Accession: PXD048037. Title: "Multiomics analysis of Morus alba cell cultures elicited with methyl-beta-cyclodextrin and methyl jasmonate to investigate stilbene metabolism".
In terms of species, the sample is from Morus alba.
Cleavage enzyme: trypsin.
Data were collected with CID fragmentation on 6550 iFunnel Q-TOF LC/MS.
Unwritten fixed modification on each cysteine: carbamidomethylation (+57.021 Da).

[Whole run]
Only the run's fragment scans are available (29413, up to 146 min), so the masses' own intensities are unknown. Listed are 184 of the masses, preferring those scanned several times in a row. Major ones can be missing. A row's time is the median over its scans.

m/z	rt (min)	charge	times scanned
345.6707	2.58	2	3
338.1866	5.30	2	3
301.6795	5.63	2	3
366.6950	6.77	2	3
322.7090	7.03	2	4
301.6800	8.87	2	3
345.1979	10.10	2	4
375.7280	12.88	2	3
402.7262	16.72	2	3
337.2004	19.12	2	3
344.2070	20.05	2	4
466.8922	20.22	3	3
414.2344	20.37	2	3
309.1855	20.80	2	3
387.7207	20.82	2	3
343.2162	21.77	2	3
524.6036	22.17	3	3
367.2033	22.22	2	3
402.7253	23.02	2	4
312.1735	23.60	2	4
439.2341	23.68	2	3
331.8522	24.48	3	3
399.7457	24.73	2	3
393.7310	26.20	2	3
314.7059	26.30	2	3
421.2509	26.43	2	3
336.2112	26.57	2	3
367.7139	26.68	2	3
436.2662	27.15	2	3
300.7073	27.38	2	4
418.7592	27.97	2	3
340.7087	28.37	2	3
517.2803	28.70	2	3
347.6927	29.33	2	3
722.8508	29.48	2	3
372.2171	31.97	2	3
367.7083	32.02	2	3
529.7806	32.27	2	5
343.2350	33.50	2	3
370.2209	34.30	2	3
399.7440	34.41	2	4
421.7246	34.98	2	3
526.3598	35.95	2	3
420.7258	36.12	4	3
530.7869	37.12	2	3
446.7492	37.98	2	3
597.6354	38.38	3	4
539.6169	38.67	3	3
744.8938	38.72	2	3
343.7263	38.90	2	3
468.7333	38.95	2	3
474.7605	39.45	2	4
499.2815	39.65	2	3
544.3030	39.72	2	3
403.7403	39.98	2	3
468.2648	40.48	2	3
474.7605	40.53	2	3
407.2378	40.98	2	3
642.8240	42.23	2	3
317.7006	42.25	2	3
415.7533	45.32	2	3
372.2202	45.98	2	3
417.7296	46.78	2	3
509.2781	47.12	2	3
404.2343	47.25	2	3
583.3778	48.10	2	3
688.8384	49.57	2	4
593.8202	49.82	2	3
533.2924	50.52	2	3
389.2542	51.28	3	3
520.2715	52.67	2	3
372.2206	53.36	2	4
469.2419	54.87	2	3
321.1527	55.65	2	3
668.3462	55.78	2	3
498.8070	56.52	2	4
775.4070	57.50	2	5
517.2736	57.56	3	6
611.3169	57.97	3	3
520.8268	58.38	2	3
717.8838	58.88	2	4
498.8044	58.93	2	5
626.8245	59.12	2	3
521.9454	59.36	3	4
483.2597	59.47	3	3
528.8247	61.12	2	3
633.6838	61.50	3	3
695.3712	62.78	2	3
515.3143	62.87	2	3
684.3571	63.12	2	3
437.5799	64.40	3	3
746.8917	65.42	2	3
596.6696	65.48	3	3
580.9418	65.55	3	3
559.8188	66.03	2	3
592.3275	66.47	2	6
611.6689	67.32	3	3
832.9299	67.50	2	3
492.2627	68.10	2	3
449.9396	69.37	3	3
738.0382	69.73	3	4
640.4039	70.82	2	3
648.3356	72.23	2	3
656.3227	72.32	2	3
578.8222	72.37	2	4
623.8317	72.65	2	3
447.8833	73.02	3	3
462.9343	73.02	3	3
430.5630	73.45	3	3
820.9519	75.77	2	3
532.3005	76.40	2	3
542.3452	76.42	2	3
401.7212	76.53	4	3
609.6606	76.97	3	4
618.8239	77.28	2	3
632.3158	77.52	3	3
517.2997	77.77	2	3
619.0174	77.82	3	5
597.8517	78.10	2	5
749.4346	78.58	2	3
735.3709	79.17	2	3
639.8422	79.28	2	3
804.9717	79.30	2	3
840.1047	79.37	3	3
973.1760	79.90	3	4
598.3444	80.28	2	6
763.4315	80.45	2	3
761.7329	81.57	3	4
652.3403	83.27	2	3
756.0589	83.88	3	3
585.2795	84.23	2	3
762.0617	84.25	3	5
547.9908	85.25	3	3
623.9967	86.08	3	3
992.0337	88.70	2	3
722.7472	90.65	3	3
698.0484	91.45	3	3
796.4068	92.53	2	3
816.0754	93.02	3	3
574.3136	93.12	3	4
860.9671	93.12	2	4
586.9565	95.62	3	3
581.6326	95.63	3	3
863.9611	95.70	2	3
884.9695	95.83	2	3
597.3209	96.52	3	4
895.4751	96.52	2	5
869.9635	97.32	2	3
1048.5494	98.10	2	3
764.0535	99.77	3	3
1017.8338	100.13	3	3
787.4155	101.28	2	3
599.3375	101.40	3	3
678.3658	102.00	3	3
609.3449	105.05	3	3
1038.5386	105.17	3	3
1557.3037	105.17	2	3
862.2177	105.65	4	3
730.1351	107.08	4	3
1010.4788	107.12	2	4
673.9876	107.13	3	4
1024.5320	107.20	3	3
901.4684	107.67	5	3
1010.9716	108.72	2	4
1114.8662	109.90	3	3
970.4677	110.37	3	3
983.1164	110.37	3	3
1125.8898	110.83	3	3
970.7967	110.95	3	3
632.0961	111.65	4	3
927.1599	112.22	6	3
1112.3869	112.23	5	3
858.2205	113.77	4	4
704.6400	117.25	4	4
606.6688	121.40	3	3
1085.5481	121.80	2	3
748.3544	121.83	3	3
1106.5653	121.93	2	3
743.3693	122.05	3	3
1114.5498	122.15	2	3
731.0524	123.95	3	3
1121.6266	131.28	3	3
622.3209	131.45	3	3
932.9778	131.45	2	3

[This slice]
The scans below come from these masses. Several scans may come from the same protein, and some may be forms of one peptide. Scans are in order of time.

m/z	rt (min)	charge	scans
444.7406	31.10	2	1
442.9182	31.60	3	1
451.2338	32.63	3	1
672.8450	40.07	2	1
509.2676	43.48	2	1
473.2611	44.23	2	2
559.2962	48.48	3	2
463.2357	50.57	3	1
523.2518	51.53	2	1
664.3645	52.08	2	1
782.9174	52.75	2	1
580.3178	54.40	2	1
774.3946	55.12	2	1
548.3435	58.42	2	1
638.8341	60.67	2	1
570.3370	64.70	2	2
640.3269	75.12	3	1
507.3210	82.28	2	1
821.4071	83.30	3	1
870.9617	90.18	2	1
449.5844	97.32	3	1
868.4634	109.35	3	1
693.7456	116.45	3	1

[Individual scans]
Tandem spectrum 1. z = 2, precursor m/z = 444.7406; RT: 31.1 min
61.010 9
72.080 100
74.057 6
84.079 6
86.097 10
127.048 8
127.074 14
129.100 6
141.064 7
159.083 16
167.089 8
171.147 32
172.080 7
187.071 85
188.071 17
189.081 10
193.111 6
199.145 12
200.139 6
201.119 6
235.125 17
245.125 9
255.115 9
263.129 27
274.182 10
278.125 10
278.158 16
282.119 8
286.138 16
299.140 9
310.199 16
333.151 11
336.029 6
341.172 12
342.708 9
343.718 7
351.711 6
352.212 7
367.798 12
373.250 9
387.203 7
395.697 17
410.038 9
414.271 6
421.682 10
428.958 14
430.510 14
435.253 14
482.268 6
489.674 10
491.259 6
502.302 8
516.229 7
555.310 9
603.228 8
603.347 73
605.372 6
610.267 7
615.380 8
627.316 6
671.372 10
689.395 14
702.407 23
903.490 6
Proposed sequence: DAVTEVVR (very strong)
Annotation: y2 at 274.182, y3 at 373.250, y4 at 502.302, y5 at 603.347, y6 at 702.407, y6^2+ at 351.711, b2 at 187.071, b3 at 286.138, b5 at 516.229, y6-H2O^2+ at 342.708, imm. V at 72.080

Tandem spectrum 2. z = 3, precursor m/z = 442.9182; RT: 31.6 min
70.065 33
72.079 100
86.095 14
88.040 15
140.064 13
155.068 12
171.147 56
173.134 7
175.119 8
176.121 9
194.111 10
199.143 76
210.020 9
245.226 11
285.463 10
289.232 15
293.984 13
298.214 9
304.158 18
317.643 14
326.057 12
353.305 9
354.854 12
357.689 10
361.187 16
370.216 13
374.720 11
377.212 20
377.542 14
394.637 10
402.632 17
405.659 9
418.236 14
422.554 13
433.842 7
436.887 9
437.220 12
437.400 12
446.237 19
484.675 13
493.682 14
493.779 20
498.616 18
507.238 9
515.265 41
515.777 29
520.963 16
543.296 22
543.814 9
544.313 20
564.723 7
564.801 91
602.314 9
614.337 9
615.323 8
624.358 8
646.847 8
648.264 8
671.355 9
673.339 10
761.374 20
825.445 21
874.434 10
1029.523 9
Proposed sequence: VVVPK(+43.01)VKDDER (strong)
Annotation: y1 at 175.119, y2 at 304.158, y6 at 761.374, y8 at 1029.523, y8^2+ at 515.265, y9^2+ at 564.801, y10^2+ at 614.337, b2 at 199.143, b3 at 298.214, a2 at 171.147, imm. P at 70.065, imm. V at 72.079, imm. D at 88.040

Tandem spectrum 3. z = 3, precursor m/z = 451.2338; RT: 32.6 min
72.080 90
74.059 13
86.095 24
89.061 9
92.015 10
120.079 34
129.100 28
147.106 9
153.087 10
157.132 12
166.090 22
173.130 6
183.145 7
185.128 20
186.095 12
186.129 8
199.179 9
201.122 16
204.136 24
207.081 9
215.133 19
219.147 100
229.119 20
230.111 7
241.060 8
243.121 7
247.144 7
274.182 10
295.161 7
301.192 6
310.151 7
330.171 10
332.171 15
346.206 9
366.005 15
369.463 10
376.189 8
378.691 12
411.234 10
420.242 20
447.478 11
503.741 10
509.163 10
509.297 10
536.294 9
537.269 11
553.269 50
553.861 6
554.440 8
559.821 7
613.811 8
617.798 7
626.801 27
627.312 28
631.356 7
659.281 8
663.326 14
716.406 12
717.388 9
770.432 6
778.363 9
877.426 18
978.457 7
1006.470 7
Proposed sequence: VFVEVDTDKDGK (strong)
Annotation: y1^2+ at 74.059, y2 at 204.136, y6 at 663.326, y6^2+ at 332.171, y7 at 778.363, y8 at 877.426, y9 at 1006.470, y9^2+ at 503.741, y10^2+ at 553.269, y11^2+ at 626.801, b2 at 247.144, b3 at 346.206, y11-H2O^2+ at 617.798, a2 at 219.147, internal VE-CO at 201.122, internal VE at 229.119, internal FVE at 376.189, imm. V at 72.080, imm. F at 120.079

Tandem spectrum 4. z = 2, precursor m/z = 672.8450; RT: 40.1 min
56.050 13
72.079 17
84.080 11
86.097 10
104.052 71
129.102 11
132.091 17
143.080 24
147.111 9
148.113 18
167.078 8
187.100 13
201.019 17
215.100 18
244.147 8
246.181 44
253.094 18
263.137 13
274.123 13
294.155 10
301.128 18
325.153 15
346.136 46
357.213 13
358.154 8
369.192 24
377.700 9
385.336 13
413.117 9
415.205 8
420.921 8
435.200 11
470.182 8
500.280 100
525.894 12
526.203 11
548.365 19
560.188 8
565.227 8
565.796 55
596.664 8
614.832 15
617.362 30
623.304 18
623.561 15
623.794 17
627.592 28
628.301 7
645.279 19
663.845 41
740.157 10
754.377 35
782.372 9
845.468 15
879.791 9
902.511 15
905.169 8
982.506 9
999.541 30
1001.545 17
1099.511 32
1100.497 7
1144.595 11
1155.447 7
Proposed sequence: VDMPGLDKQDVK (very strong)
Annotation: y1 at 147.111, y2 at 246.181, y5 at 617.362, y7 at 845.468, y8 at 902.511, y9 at 999.541, y9^2+ at 500.280, y10^2+ at 565.796, y11^2+ at 623.304, b2 at 215.100, b3 at 346.136, b10 at 1099.511, y1-H2O at 129.102, y9-NH3 at 982.506, precursor-H2O^2+ at 663.845, internal LDK at 357.213, imm. V at 72.079, imm. K-NH3 at 84.080, imm. L/I at 86.097, imm. M at 104.052

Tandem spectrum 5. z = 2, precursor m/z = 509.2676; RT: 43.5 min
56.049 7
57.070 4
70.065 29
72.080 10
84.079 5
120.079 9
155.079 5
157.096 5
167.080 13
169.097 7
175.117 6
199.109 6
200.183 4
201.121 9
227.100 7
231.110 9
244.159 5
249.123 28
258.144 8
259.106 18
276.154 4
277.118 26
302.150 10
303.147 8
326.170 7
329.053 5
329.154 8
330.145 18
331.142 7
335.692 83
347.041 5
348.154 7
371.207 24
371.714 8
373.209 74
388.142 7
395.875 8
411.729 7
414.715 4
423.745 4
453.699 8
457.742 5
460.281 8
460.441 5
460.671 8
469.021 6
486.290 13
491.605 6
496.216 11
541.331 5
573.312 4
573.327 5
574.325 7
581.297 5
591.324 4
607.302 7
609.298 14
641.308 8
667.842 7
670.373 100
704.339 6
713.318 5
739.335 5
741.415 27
Proposed sequence: EFAPSIPEK (very strong)
Annotation: y2 at 276.154, y3 at 373.209, y4 at 486.290, y5 at 573.327, y6 at 670.373, y6^2+ at 335.692, y7 at 741.415, y7^2+ at 371.207, b2 at 277.118, b3 at 348.154, y2-H2O at 258.144, b2-H2O at 259.106, b3-H2O at 330.145, a2 at 249.123, internal AP at 169.097, internal PE-CO at 199.109, internal SI at 201.121, internal PE at 227.100, imm. P at 70.065, imm. F at 120.079

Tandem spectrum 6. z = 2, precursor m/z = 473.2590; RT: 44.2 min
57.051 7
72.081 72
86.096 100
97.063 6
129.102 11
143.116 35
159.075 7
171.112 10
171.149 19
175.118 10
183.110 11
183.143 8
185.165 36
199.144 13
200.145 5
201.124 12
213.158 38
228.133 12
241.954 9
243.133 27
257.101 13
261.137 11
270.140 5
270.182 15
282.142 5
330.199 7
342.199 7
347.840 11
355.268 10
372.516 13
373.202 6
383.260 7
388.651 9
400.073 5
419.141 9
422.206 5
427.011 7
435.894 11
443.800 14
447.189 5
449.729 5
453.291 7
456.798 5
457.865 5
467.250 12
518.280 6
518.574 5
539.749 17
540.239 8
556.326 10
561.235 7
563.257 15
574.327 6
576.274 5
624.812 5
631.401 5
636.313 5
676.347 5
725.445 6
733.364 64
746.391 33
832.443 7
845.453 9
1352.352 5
Proposed sequence: LVGIICDR (strong)
Annotation: y1 at 175.118, y4 at 563.257, y5 at 676.347, y6 at 733.364, y7 at 832.443, b2 at 213.158, b3 at 270.182, b4 at 383.260, a2 at 185.165, a4 at 355.268, internal GI-CO at 143.116, internal GI at 171.112, imm. V at 72.081, imm. L/I at 86.096

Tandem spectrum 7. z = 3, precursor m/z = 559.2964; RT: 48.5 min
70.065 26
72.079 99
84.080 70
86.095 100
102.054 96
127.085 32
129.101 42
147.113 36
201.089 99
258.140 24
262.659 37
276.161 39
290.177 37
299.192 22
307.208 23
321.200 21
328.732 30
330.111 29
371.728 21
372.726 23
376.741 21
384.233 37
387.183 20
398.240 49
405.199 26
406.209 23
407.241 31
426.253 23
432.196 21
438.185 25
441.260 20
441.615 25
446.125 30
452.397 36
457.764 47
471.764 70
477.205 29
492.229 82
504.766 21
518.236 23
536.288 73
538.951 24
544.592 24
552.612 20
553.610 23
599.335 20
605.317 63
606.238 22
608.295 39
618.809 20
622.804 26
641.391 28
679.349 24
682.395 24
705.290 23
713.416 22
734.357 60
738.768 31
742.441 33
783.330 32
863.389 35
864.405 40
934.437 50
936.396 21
Proposed sequence: (+43.01)-KKLDLTAEELSEEK (very weak) / K(+43.01)KLDLTAEELSEEK (very weak) / KK(+43.01)LDLTAEELSEEK (very weak)
The doubt is over which residue is modified.
Annotation (top candidate): y1 at 147.113, y2 at 276.161, y3 at 405.199, y4 at 492.229, y5 at 605.317, y6 at 734.357, y7 at 863.389, y7^2+ at 432.196, y8 at 934.437, y9^2+ at 518.236, b5 at 641.391, b5^2+ at 321.200, b6 at 742.441, b6^2+ at 371.728, b7^2+ at 407.241, b8^2+ at 471.764, b9^2+ at 536.288, y1-H2O at 129.101, y3-H2O at 387.183, b7-H2O^2+ at 398.240, imm. K-NH3 at 84.080, imm. L/I at 86.095, imm. E at 102.054

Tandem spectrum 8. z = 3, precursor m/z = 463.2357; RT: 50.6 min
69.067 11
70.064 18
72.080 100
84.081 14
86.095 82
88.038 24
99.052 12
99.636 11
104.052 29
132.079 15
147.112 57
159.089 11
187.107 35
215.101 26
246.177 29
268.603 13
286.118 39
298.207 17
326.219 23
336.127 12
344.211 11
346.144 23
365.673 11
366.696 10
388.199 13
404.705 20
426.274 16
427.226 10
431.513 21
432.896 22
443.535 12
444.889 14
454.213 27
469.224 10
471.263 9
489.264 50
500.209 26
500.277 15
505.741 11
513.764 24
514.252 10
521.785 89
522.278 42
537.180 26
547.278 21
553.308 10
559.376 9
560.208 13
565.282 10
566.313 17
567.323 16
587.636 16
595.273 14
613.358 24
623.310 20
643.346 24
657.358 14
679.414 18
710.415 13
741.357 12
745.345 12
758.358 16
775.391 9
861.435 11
Relative to scan 4, the neutral mass is about 43.01 Da heavier. Recurring here: scan 4's b2, b3, y1 and y2. Shifted by that mass, divided by the ion's charge: scan 4's y9^2+ to 521.785.
Proposed sequence: VDMPGLDK(+43.01)QDVK (strong)
Annotation: y1 at 147.112, y2 at 246.177, y4 at 489.264, y6 at 775.391, y6^2+ at 388.199, y9^2+ at 521.785, b2 at 215.101, b3 at 346.144, b5 at 500.209, b9^2+ at 514.252, y4-H2O at 471.263, y5-NH3 at 643.346, y6-NH3 at 758.358, b9-NH3^2+ at 505.741, a2 at 187.107, internal MPG at 286.118, imm. P at 70.064, imm. V at 72.080, imm. K-NH3 at 84.081, imm. L/I at 86.095, imm. D at 88.038, imm. M at 104.052

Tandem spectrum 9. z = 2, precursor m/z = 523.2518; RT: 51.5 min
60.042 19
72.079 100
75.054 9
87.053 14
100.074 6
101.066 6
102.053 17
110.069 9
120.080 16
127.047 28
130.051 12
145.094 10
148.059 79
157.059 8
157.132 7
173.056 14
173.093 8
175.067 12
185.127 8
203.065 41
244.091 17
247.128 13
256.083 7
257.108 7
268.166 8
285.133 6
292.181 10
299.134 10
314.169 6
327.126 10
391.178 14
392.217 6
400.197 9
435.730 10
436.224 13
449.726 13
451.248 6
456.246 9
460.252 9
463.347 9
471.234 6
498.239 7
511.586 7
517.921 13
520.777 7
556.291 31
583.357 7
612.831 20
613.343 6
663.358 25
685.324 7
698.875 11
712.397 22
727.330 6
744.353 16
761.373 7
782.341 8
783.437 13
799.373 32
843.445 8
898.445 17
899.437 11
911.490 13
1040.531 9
Proposed sequence: SDVFHVNVE (strong)
Annotation: y1 at 148.059, y2 at 247.128, y7 at 843.445, b2 at 203.065, b6 at 685.324, b7 at 799.373, b7^2+ at 400.197, b8 at 898.445, b8^2+ at 449.726, y1-H2O at 130.051, y6-NH3 at 727.330, b7-NH3 at 782.341, b7-H2O^2+ at 391.178, internal FH at 285.133, imm. V at 72.079, imm. H at 110.069, imm. F at 120.080
Further peaks fit a co-eluting peptide: GDATLAEGAAESLHVK (3+), giving b2 at 173.056, b3 at 244.091, y5 at 583.357, y6 at 712.397, y7 at 783.437, y9 at 911.490, y10 at 1040.531

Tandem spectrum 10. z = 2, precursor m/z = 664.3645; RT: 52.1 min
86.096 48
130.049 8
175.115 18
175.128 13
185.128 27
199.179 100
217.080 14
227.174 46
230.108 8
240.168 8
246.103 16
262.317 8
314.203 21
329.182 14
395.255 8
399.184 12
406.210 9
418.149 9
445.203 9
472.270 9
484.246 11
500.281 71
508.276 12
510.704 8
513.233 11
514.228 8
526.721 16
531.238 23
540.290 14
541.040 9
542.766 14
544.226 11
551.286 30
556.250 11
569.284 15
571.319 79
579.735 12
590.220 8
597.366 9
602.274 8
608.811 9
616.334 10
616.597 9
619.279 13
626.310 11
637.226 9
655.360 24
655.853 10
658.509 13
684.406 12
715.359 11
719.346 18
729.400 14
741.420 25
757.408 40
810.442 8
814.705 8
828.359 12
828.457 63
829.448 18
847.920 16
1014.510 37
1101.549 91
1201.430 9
Proposed sequence: LLSGESGIAPIDR (very strong)
Annotation: y5 at 571.319, y6 at 684.406, y7 at 741.420, y10 at 1014.510, y11 at 1101.549, y11^2+ at 551.286, b2 at 227.174, b3 at 314.203, b5 at 500.281, b8 at 757.408, b9 at 828.457, y11-NH3^2+ at 542.766, b6-H2O at 569.284, b7-H2O at 626.310, b9-H2O at 810.442, a2 at 199.179, precursor-H2O^2+ at 655.360, precursor-NH3^2+ at 655.853, internal IA at 185.128, internal ES at 217.080, internal SGIA at 329.182, imm. L/I at 86.096

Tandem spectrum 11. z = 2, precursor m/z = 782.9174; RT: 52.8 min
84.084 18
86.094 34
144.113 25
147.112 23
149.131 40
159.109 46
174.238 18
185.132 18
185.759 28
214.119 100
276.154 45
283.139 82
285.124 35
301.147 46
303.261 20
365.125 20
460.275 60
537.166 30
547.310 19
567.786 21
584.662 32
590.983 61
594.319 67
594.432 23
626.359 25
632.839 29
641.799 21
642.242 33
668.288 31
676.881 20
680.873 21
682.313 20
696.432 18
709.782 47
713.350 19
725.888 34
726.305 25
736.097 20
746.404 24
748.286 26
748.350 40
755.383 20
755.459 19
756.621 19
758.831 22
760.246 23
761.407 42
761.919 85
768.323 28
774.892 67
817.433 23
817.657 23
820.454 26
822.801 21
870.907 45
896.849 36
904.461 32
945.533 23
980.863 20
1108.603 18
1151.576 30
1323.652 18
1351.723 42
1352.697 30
Proposed sequence: unassigned

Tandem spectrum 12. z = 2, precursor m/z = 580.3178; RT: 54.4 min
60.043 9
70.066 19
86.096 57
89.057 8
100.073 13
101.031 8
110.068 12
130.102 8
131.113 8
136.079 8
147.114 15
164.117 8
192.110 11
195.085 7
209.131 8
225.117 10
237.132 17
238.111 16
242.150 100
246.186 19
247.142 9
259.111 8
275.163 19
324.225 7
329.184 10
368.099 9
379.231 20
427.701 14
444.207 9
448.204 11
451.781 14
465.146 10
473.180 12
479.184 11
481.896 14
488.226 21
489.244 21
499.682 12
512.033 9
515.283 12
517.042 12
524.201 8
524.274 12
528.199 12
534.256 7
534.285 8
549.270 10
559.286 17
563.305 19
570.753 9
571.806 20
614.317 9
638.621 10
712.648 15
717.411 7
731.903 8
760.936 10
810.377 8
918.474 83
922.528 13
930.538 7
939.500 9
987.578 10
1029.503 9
Proposed sequence: IQSDLDELVK (strong)
Annotation: y1 at 147.114, y2 at 246.186, y8 at 918.474, b2 at 242.150, b3 at 329.184, b4 at 444.207, y9-NH3 at 1029.503, precursor-NH3^2+ at 571.806, imm. L/I at 86.096

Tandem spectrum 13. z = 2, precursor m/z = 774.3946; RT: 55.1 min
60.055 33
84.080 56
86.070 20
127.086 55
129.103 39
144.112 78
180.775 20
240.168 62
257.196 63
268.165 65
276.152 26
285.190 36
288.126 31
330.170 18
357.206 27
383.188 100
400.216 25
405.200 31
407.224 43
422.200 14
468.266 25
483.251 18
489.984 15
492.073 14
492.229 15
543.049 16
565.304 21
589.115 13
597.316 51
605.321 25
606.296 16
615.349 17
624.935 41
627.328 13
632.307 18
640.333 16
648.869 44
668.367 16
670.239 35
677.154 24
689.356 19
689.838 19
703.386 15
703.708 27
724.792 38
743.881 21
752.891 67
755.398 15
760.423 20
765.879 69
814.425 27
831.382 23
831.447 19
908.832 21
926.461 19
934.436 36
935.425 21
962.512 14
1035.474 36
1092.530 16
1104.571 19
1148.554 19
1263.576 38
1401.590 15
Proposed sequence: K(+43.01)LDLTAEELSEEK (strong)
Annotation: y2 at 276.152, y3 at 405.200, y4 at 492.229, y5 at 605.321, y8 at 934.436, y9 at 1035.474, y10 at 1148.554, y11 at 1263.576, y11^2+ at 632.307, b2 at 285.190, b3 at 400.216, b7 at 814.425, y1-H2O at 129.103, b2-NH3 at 268.165, b3-NH3 at 383.188, b5-NH3 at 597.316, b6-NH3 at 668.367, b8-NH3 at 926.461, a1 at 144.112, a2 at 257.196, precursor-NH3^2+ at 765.879, imm. K-NH3 at 84.080

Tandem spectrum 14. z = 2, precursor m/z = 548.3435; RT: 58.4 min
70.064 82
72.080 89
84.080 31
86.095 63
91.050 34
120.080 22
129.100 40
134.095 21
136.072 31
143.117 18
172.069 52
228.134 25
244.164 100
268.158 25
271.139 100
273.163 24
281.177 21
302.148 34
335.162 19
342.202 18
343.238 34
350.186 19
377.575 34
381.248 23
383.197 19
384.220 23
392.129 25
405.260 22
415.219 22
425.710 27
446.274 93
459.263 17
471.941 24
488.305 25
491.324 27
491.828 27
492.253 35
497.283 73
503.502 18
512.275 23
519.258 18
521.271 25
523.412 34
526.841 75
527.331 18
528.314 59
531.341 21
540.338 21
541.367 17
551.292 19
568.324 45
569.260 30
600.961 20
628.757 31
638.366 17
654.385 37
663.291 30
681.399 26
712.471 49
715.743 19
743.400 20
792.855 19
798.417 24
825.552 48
Proposed sequence: NGVLK(+43.01)VVVPK (strong)
Annotation: y2 at 244.164, y3 at 343.238, y5 at 541.367, y6 at 712.471, y7 at 825.552, y9^2+ at 491.324, b2 at 172.069, b3 at 271.139, b4 at 384.220, b6 at 654.385, y1-H2O at 129.100, imm. P at 70.064, imm. V at 72.080, imm. K-NH3 at 84.080, imm. L/I at 86.095, y9^2+ M+1 at 491.828

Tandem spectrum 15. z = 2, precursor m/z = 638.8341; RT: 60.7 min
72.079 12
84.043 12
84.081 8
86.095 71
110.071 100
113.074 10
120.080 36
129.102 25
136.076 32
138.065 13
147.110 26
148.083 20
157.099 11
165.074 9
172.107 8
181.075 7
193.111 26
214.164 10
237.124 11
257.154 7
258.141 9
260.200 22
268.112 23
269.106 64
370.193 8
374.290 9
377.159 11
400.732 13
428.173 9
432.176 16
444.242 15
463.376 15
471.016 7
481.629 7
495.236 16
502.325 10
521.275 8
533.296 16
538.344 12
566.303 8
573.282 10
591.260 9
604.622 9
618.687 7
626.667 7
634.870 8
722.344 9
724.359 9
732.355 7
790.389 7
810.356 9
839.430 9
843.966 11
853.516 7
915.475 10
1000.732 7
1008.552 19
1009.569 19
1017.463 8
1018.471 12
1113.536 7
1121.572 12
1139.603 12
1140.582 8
Proposed sequence: HMYLTEEILK (very strong)
Annotation: y2 at 260.200, y4 at 502.325, y8 at 1008.552, y9 at 1139.603, b2 at 269.106, b3 at 432.176, b8 at 1017.463, y1-H2O at 129.102, y9-H2O at 1121.572, imm. K-NH3 at 84.081, imm. L/I at 86.095, imm. H at 110.071, imm. Y at 136.076

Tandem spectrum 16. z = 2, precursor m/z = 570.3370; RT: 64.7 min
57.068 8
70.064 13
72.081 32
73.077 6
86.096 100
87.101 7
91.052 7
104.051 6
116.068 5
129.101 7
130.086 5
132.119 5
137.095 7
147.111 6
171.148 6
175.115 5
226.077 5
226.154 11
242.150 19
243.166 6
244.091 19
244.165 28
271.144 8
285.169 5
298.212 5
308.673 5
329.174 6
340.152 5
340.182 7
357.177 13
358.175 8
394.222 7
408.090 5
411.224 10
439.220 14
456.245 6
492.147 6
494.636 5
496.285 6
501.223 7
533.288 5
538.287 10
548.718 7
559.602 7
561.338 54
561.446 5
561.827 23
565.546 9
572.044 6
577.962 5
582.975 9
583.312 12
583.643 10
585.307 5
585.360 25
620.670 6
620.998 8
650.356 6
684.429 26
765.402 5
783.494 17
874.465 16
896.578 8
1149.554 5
Proposed sequence: QDIVVVEIPK (very strong)
Annotation: y1 at 147.111, y2 at 244.165, y5 at 585.360, y6 at 684.429, y7 at 783.494, y8 at 896.578, b2 at 244.091, b3 at 357.177, b4 at 456.245, y1-H2O at 129.101, y1-NH3 at 130.086, y2-H2O at 226.154, b3-NH3 at 340.152, b4-NH3 at 439.220, b5-NH3 at 538.287, b7-H2O at 765.402, precursor-H2O^2+ at 561.338, precursor-NH3^2+ at 561.827, internal VVV at 298.212, imm. P at 70.064, imm. V at 72.081, imm. L/I at 86.096, imm. L/I M+1 at 87.101

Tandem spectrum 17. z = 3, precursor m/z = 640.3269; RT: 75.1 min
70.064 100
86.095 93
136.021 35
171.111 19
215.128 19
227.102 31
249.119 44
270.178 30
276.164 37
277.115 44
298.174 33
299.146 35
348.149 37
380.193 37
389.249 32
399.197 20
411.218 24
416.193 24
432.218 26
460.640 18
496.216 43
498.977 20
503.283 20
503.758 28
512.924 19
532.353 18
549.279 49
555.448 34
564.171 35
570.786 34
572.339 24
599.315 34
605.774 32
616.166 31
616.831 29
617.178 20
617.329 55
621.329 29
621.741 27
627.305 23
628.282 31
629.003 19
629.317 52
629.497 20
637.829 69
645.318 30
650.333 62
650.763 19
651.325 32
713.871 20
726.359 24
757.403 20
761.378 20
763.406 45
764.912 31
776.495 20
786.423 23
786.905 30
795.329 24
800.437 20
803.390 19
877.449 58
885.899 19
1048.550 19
Against scan 5, the neutral mass is about 901.44 Da heavier. Shared peaks include scan 5's b2 and b3. Shifted by that mass, divided by the ion's charge: scan 5's y6^2+ to 786.423 (y13^2+ here).
Proposed sequence: EFAPSIPEK(+43.01)NITCLTR (strong)
Annotation: y2 at 276.164, y3 at 389.249, y4 at 549.279, y5 at 650.333, y6 at 763.406, y7 at 877.449, y8 at 1048.550, y10^2+ at 637.829, y13^2+ at 786.423, b2 at 277.115, b3 at 348.149, b6 at 645.318, y10-NH3^2+ at 629.317, b6-H2O at 627.305, a2 at 249.119, a6 at 617.329, internal PSI at 298.174, imm. P at 70.064, imm. L/I at 86.095

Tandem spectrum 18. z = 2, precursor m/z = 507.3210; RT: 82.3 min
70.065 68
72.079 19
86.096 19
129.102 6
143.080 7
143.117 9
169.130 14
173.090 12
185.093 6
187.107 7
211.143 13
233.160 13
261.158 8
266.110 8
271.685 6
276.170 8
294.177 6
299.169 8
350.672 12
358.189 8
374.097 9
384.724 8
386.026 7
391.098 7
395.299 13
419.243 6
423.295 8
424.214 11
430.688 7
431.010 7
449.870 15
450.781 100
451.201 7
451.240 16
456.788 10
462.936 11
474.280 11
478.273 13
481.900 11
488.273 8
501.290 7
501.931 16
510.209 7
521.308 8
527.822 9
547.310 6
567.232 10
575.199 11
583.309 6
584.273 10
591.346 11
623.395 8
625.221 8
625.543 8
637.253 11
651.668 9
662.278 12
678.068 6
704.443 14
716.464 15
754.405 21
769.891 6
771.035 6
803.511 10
Proposed sequence: LPVLIISMK (strong)
Annotation: y4 at 478.273, y5 at 591.346, y6 at 704.443, y7 at 803.511, y8^2+ at 450.781, b2 at 211.143, b4 at 423.295, y1-H2O at 129.102, a4 at 395.299, imm. P at 70.065, imm. V at 72.079, imm. L/I at 86.096

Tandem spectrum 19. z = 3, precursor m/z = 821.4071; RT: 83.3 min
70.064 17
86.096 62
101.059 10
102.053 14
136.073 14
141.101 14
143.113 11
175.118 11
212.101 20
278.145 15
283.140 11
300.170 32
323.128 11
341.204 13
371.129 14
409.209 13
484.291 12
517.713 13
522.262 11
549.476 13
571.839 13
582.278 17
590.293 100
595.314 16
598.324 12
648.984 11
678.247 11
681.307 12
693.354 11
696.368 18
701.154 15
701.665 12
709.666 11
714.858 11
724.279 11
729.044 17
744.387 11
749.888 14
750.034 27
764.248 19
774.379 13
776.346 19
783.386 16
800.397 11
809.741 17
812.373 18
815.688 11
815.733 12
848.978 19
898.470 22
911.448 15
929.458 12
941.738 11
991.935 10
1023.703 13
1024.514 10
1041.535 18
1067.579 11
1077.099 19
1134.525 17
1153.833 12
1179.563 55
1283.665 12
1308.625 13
Proposed sequence: LWLANSDQLIEPNANSTYSGLR (strong)
Annotation: y1 at 175.118, y5 at 595.314, y6 at 696.368, y7 at 783.386, y11 at 1179.563, y11^2+ at 590.293, y12 at 1308.625, b2 at 300.170, b4 at 484.291, b5 at 598.324, b7 at 800.397, b9 at 1041.535, b11 at 1283.665, b9-NH3 at 1024.514, precursor-NH3^3+ at 815.733, internal PN at 212.101, internal PNA at 283.140, imm. P at 70.064, imm. L/I at 86.096, imm. E at 102.053, imm. Y at 136.073

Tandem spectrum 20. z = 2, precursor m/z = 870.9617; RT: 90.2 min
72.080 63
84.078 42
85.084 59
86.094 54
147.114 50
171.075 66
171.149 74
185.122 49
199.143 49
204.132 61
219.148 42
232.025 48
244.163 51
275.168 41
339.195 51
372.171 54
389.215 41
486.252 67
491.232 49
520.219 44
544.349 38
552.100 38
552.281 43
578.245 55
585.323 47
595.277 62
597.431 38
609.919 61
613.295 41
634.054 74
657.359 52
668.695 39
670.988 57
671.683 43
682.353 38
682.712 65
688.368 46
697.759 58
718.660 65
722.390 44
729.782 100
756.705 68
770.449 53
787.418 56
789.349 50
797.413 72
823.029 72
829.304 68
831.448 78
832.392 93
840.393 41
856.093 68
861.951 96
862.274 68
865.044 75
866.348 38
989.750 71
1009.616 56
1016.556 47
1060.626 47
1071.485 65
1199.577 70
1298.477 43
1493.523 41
Proposed sequence: not identified

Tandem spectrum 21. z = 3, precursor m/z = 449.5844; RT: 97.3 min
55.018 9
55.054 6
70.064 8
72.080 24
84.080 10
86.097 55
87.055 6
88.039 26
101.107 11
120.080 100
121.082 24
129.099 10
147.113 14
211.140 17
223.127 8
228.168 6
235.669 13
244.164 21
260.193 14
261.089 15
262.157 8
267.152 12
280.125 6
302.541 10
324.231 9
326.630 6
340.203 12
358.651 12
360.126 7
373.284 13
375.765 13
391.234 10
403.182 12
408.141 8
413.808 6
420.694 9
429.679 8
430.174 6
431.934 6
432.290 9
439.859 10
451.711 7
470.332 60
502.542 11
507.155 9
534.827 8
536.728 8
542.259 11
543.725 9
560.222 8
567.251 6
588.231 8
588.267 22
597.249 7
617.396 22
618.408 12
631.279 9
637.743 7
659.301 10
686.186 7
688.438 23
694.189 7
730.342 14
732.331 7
Proposed sequence: MELVDAAFPLLK (very strong)
Annotation: y1 at 147.113, y2 at 260.193, y3 at 373.284, y4 at 470.332, y4^2+ at 235.669, y5 at 617.396, y6 at 688.438, b2 at 261.089, b5 at 588.267, b6 at 659.301, b7 at 730.342, y10-H2O^2+ at 534.827, imm. P at 70.064, imm. V at 72.080, imm. K-NH3 at 84.080, imm. L/I at 86.097, imm. D at 88.039, imm. K at 101.107, imm. F at 120.080, imm. F M+1 at 121.082

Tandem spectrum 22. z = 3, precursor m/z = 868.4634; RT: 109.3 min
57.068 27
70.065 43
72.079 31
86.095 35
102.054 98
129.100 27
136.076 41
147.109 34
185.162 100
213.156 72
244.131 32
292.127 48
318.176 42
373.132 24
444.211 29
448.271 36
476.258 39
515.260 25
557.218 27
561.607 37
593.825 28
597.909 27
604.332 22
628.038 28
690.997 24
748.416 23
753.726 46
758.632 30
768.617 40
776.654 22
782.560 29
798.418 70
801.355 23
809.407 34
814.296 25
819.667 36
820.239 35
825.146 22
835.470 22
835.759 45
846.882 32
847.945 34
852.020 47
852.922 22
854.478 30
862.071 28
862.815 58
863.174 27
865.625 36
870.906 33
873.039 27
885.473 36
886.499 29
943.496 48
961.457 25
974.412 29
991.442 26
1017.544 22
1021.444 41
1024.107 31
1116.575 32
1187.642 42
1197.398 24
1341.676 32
Proposed sequence: unassigned

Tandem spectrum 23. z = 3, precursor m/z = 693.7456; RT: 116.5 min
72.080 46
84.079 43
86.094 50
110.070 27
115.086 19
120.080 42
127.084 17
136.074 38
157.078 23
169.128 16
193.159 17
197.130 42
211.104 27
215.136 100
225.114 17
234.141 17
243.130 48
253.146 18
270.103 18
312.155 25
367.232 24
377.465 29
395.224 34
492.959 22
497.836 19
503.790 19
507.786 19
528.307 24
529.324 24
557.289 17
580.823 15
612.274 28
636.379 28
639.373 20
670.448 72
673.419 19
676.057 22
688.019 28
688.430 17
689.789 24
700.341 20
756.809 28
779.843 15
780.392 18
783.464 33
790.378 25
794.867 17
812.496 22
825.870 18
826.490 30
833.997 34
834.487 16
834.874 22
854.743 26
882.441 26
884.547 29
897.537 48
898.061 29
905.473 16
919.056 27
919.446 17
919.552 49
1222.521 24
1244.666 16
Proposed sequence: EIGLTFHLLK(+43.01)DVPLLISK (very weak)
Annotation: y2 at 234.141, y6 at 670.448, y8 at 884.547, y13^2+ at 783.464, y14^2+ at 833.997, y16^2+ at 919.056, b2 at 243.130, b4-H2O at 395.224, b7-H2O at 780.392, b9-H2O^2+ at 503.790, a2 at 215.136, internal DVP at 312.155, imm. V at 72.080, imm. L/I at 86.094, imm. H at 110.070, imm. F at 120.080, y16^2+ M+1 at 919.552

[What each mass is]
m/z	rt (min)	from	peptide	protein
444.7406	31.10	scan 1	DAVTEVVR	NADP-dependent glyceraldehyde-3-phosphate dehydrogenase (W9R5Q7)
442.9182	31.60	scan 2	VVVPK(+43.01)VKDDER	SHSP domain-containing protein (W9T1J8)
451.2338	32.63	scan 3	VFVEVDTDKDGK	Actin cytoskeleton-regulatory complex protein PAN1 (W9QLD4)
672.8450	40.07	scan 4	VDMPGLDKQDVK	SHSP domain-containing protein (W9T1J8)
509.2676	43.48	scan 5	EFAPSIPEK	Malate dehydrogenase (W9RPQ1)
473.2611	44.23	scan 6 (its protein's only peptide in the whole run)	LVGIICDR	Replication factor A protein 2 (W9RH42) (rests on one peptide)
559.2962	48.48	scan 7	(+43.01)-KKLDLTAEELSEEK (only a guess)	Malate dehydrogenase (W9RPQ1), if the peptide is right
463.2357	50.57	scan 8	VDMPGLDK(+43.01)QDVK	SHSP domain-containing protein (W9T1J8)
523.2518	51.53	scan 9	SDVFHVNVE	SHSP domain-containing protein (W9T1J8)
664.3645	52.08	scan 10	LLSGESGIAPIDR	3-oxoacyl-[acyl-carrier-protein] synthase (W9S6R3)
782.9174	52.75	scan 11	unassigned	-
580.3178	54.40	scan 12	IQSDLDELVK	Actin cytoskeleton-regulatory complex protein PAN1 (W9QLD4)
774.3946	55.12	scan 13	K(+43.01)LDLTAEELSEEK	Malate dehydrogenase (W9RPQ1)
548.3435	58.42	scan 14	NGVLK(+43.01)VVVPK	SHSP domain-containing protein (W9T1J8)
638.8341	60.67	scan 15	HMYLTEEILK	CHS4
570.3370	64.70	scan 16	QDIVVVEIPK	CHS4
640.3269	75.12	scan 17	EFAPSIPEK(+43.01)NITCLTR	Malate dehydrogenase (W9RPQ1)
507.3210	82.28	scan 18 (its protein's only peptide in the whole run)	LPVLIISMK	AB hydrolase-1 domain-containing protein (W9RC74) (rests on one peptide)
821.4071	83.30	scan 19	LWLANSDQLIEPNANSTYSGLR	Glycine-rich protein (W9R1K2)
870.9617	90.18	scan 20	unassigned	-
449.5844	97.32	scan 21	MELVDAAFPLLK	Malate dehydrogenase (W9RPQ1)
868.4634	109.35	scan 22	unassigned	-
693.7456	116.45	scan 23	EIGLTFHLLK(+43.01)DVPLLISK (only a guess)	CHS4, if the peptide is right

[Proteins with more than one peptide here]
- Scans 2, 4, 8, 9 and 14: 4 peptides of SHSP domain-containing protein (L484_001270, W9T1J8, Morus notabilis). These scans cover residues 133-144 and 193-217 of its 217 residues.
- Scans 3 and 12: 2 peptides of Actin cytoskeleton-regulatory complex protein PAN1 (L484_013717, W9QLD4, Morus notabilis). These scans cover residues 371-382 and 668-677 of its 1024 residues.
- Scans 5, 13, 17 and 21: 4 peptides of Malate dehydrogenase (L484_021433, W9RPQ1, Morus notabilis). These scans cover residues 57-68, 144-159 and 313-325 of its 333 residues. Scan 7 may belong here too.
- Scans 15 and 16: 2 peptides of Chalcone synthase 4 (CHS4, A0A1B2LQS3, Morus notabilis). These scans cover residues 72-81 and 98-107 of its 394 residues. Scan 23 may belong here too.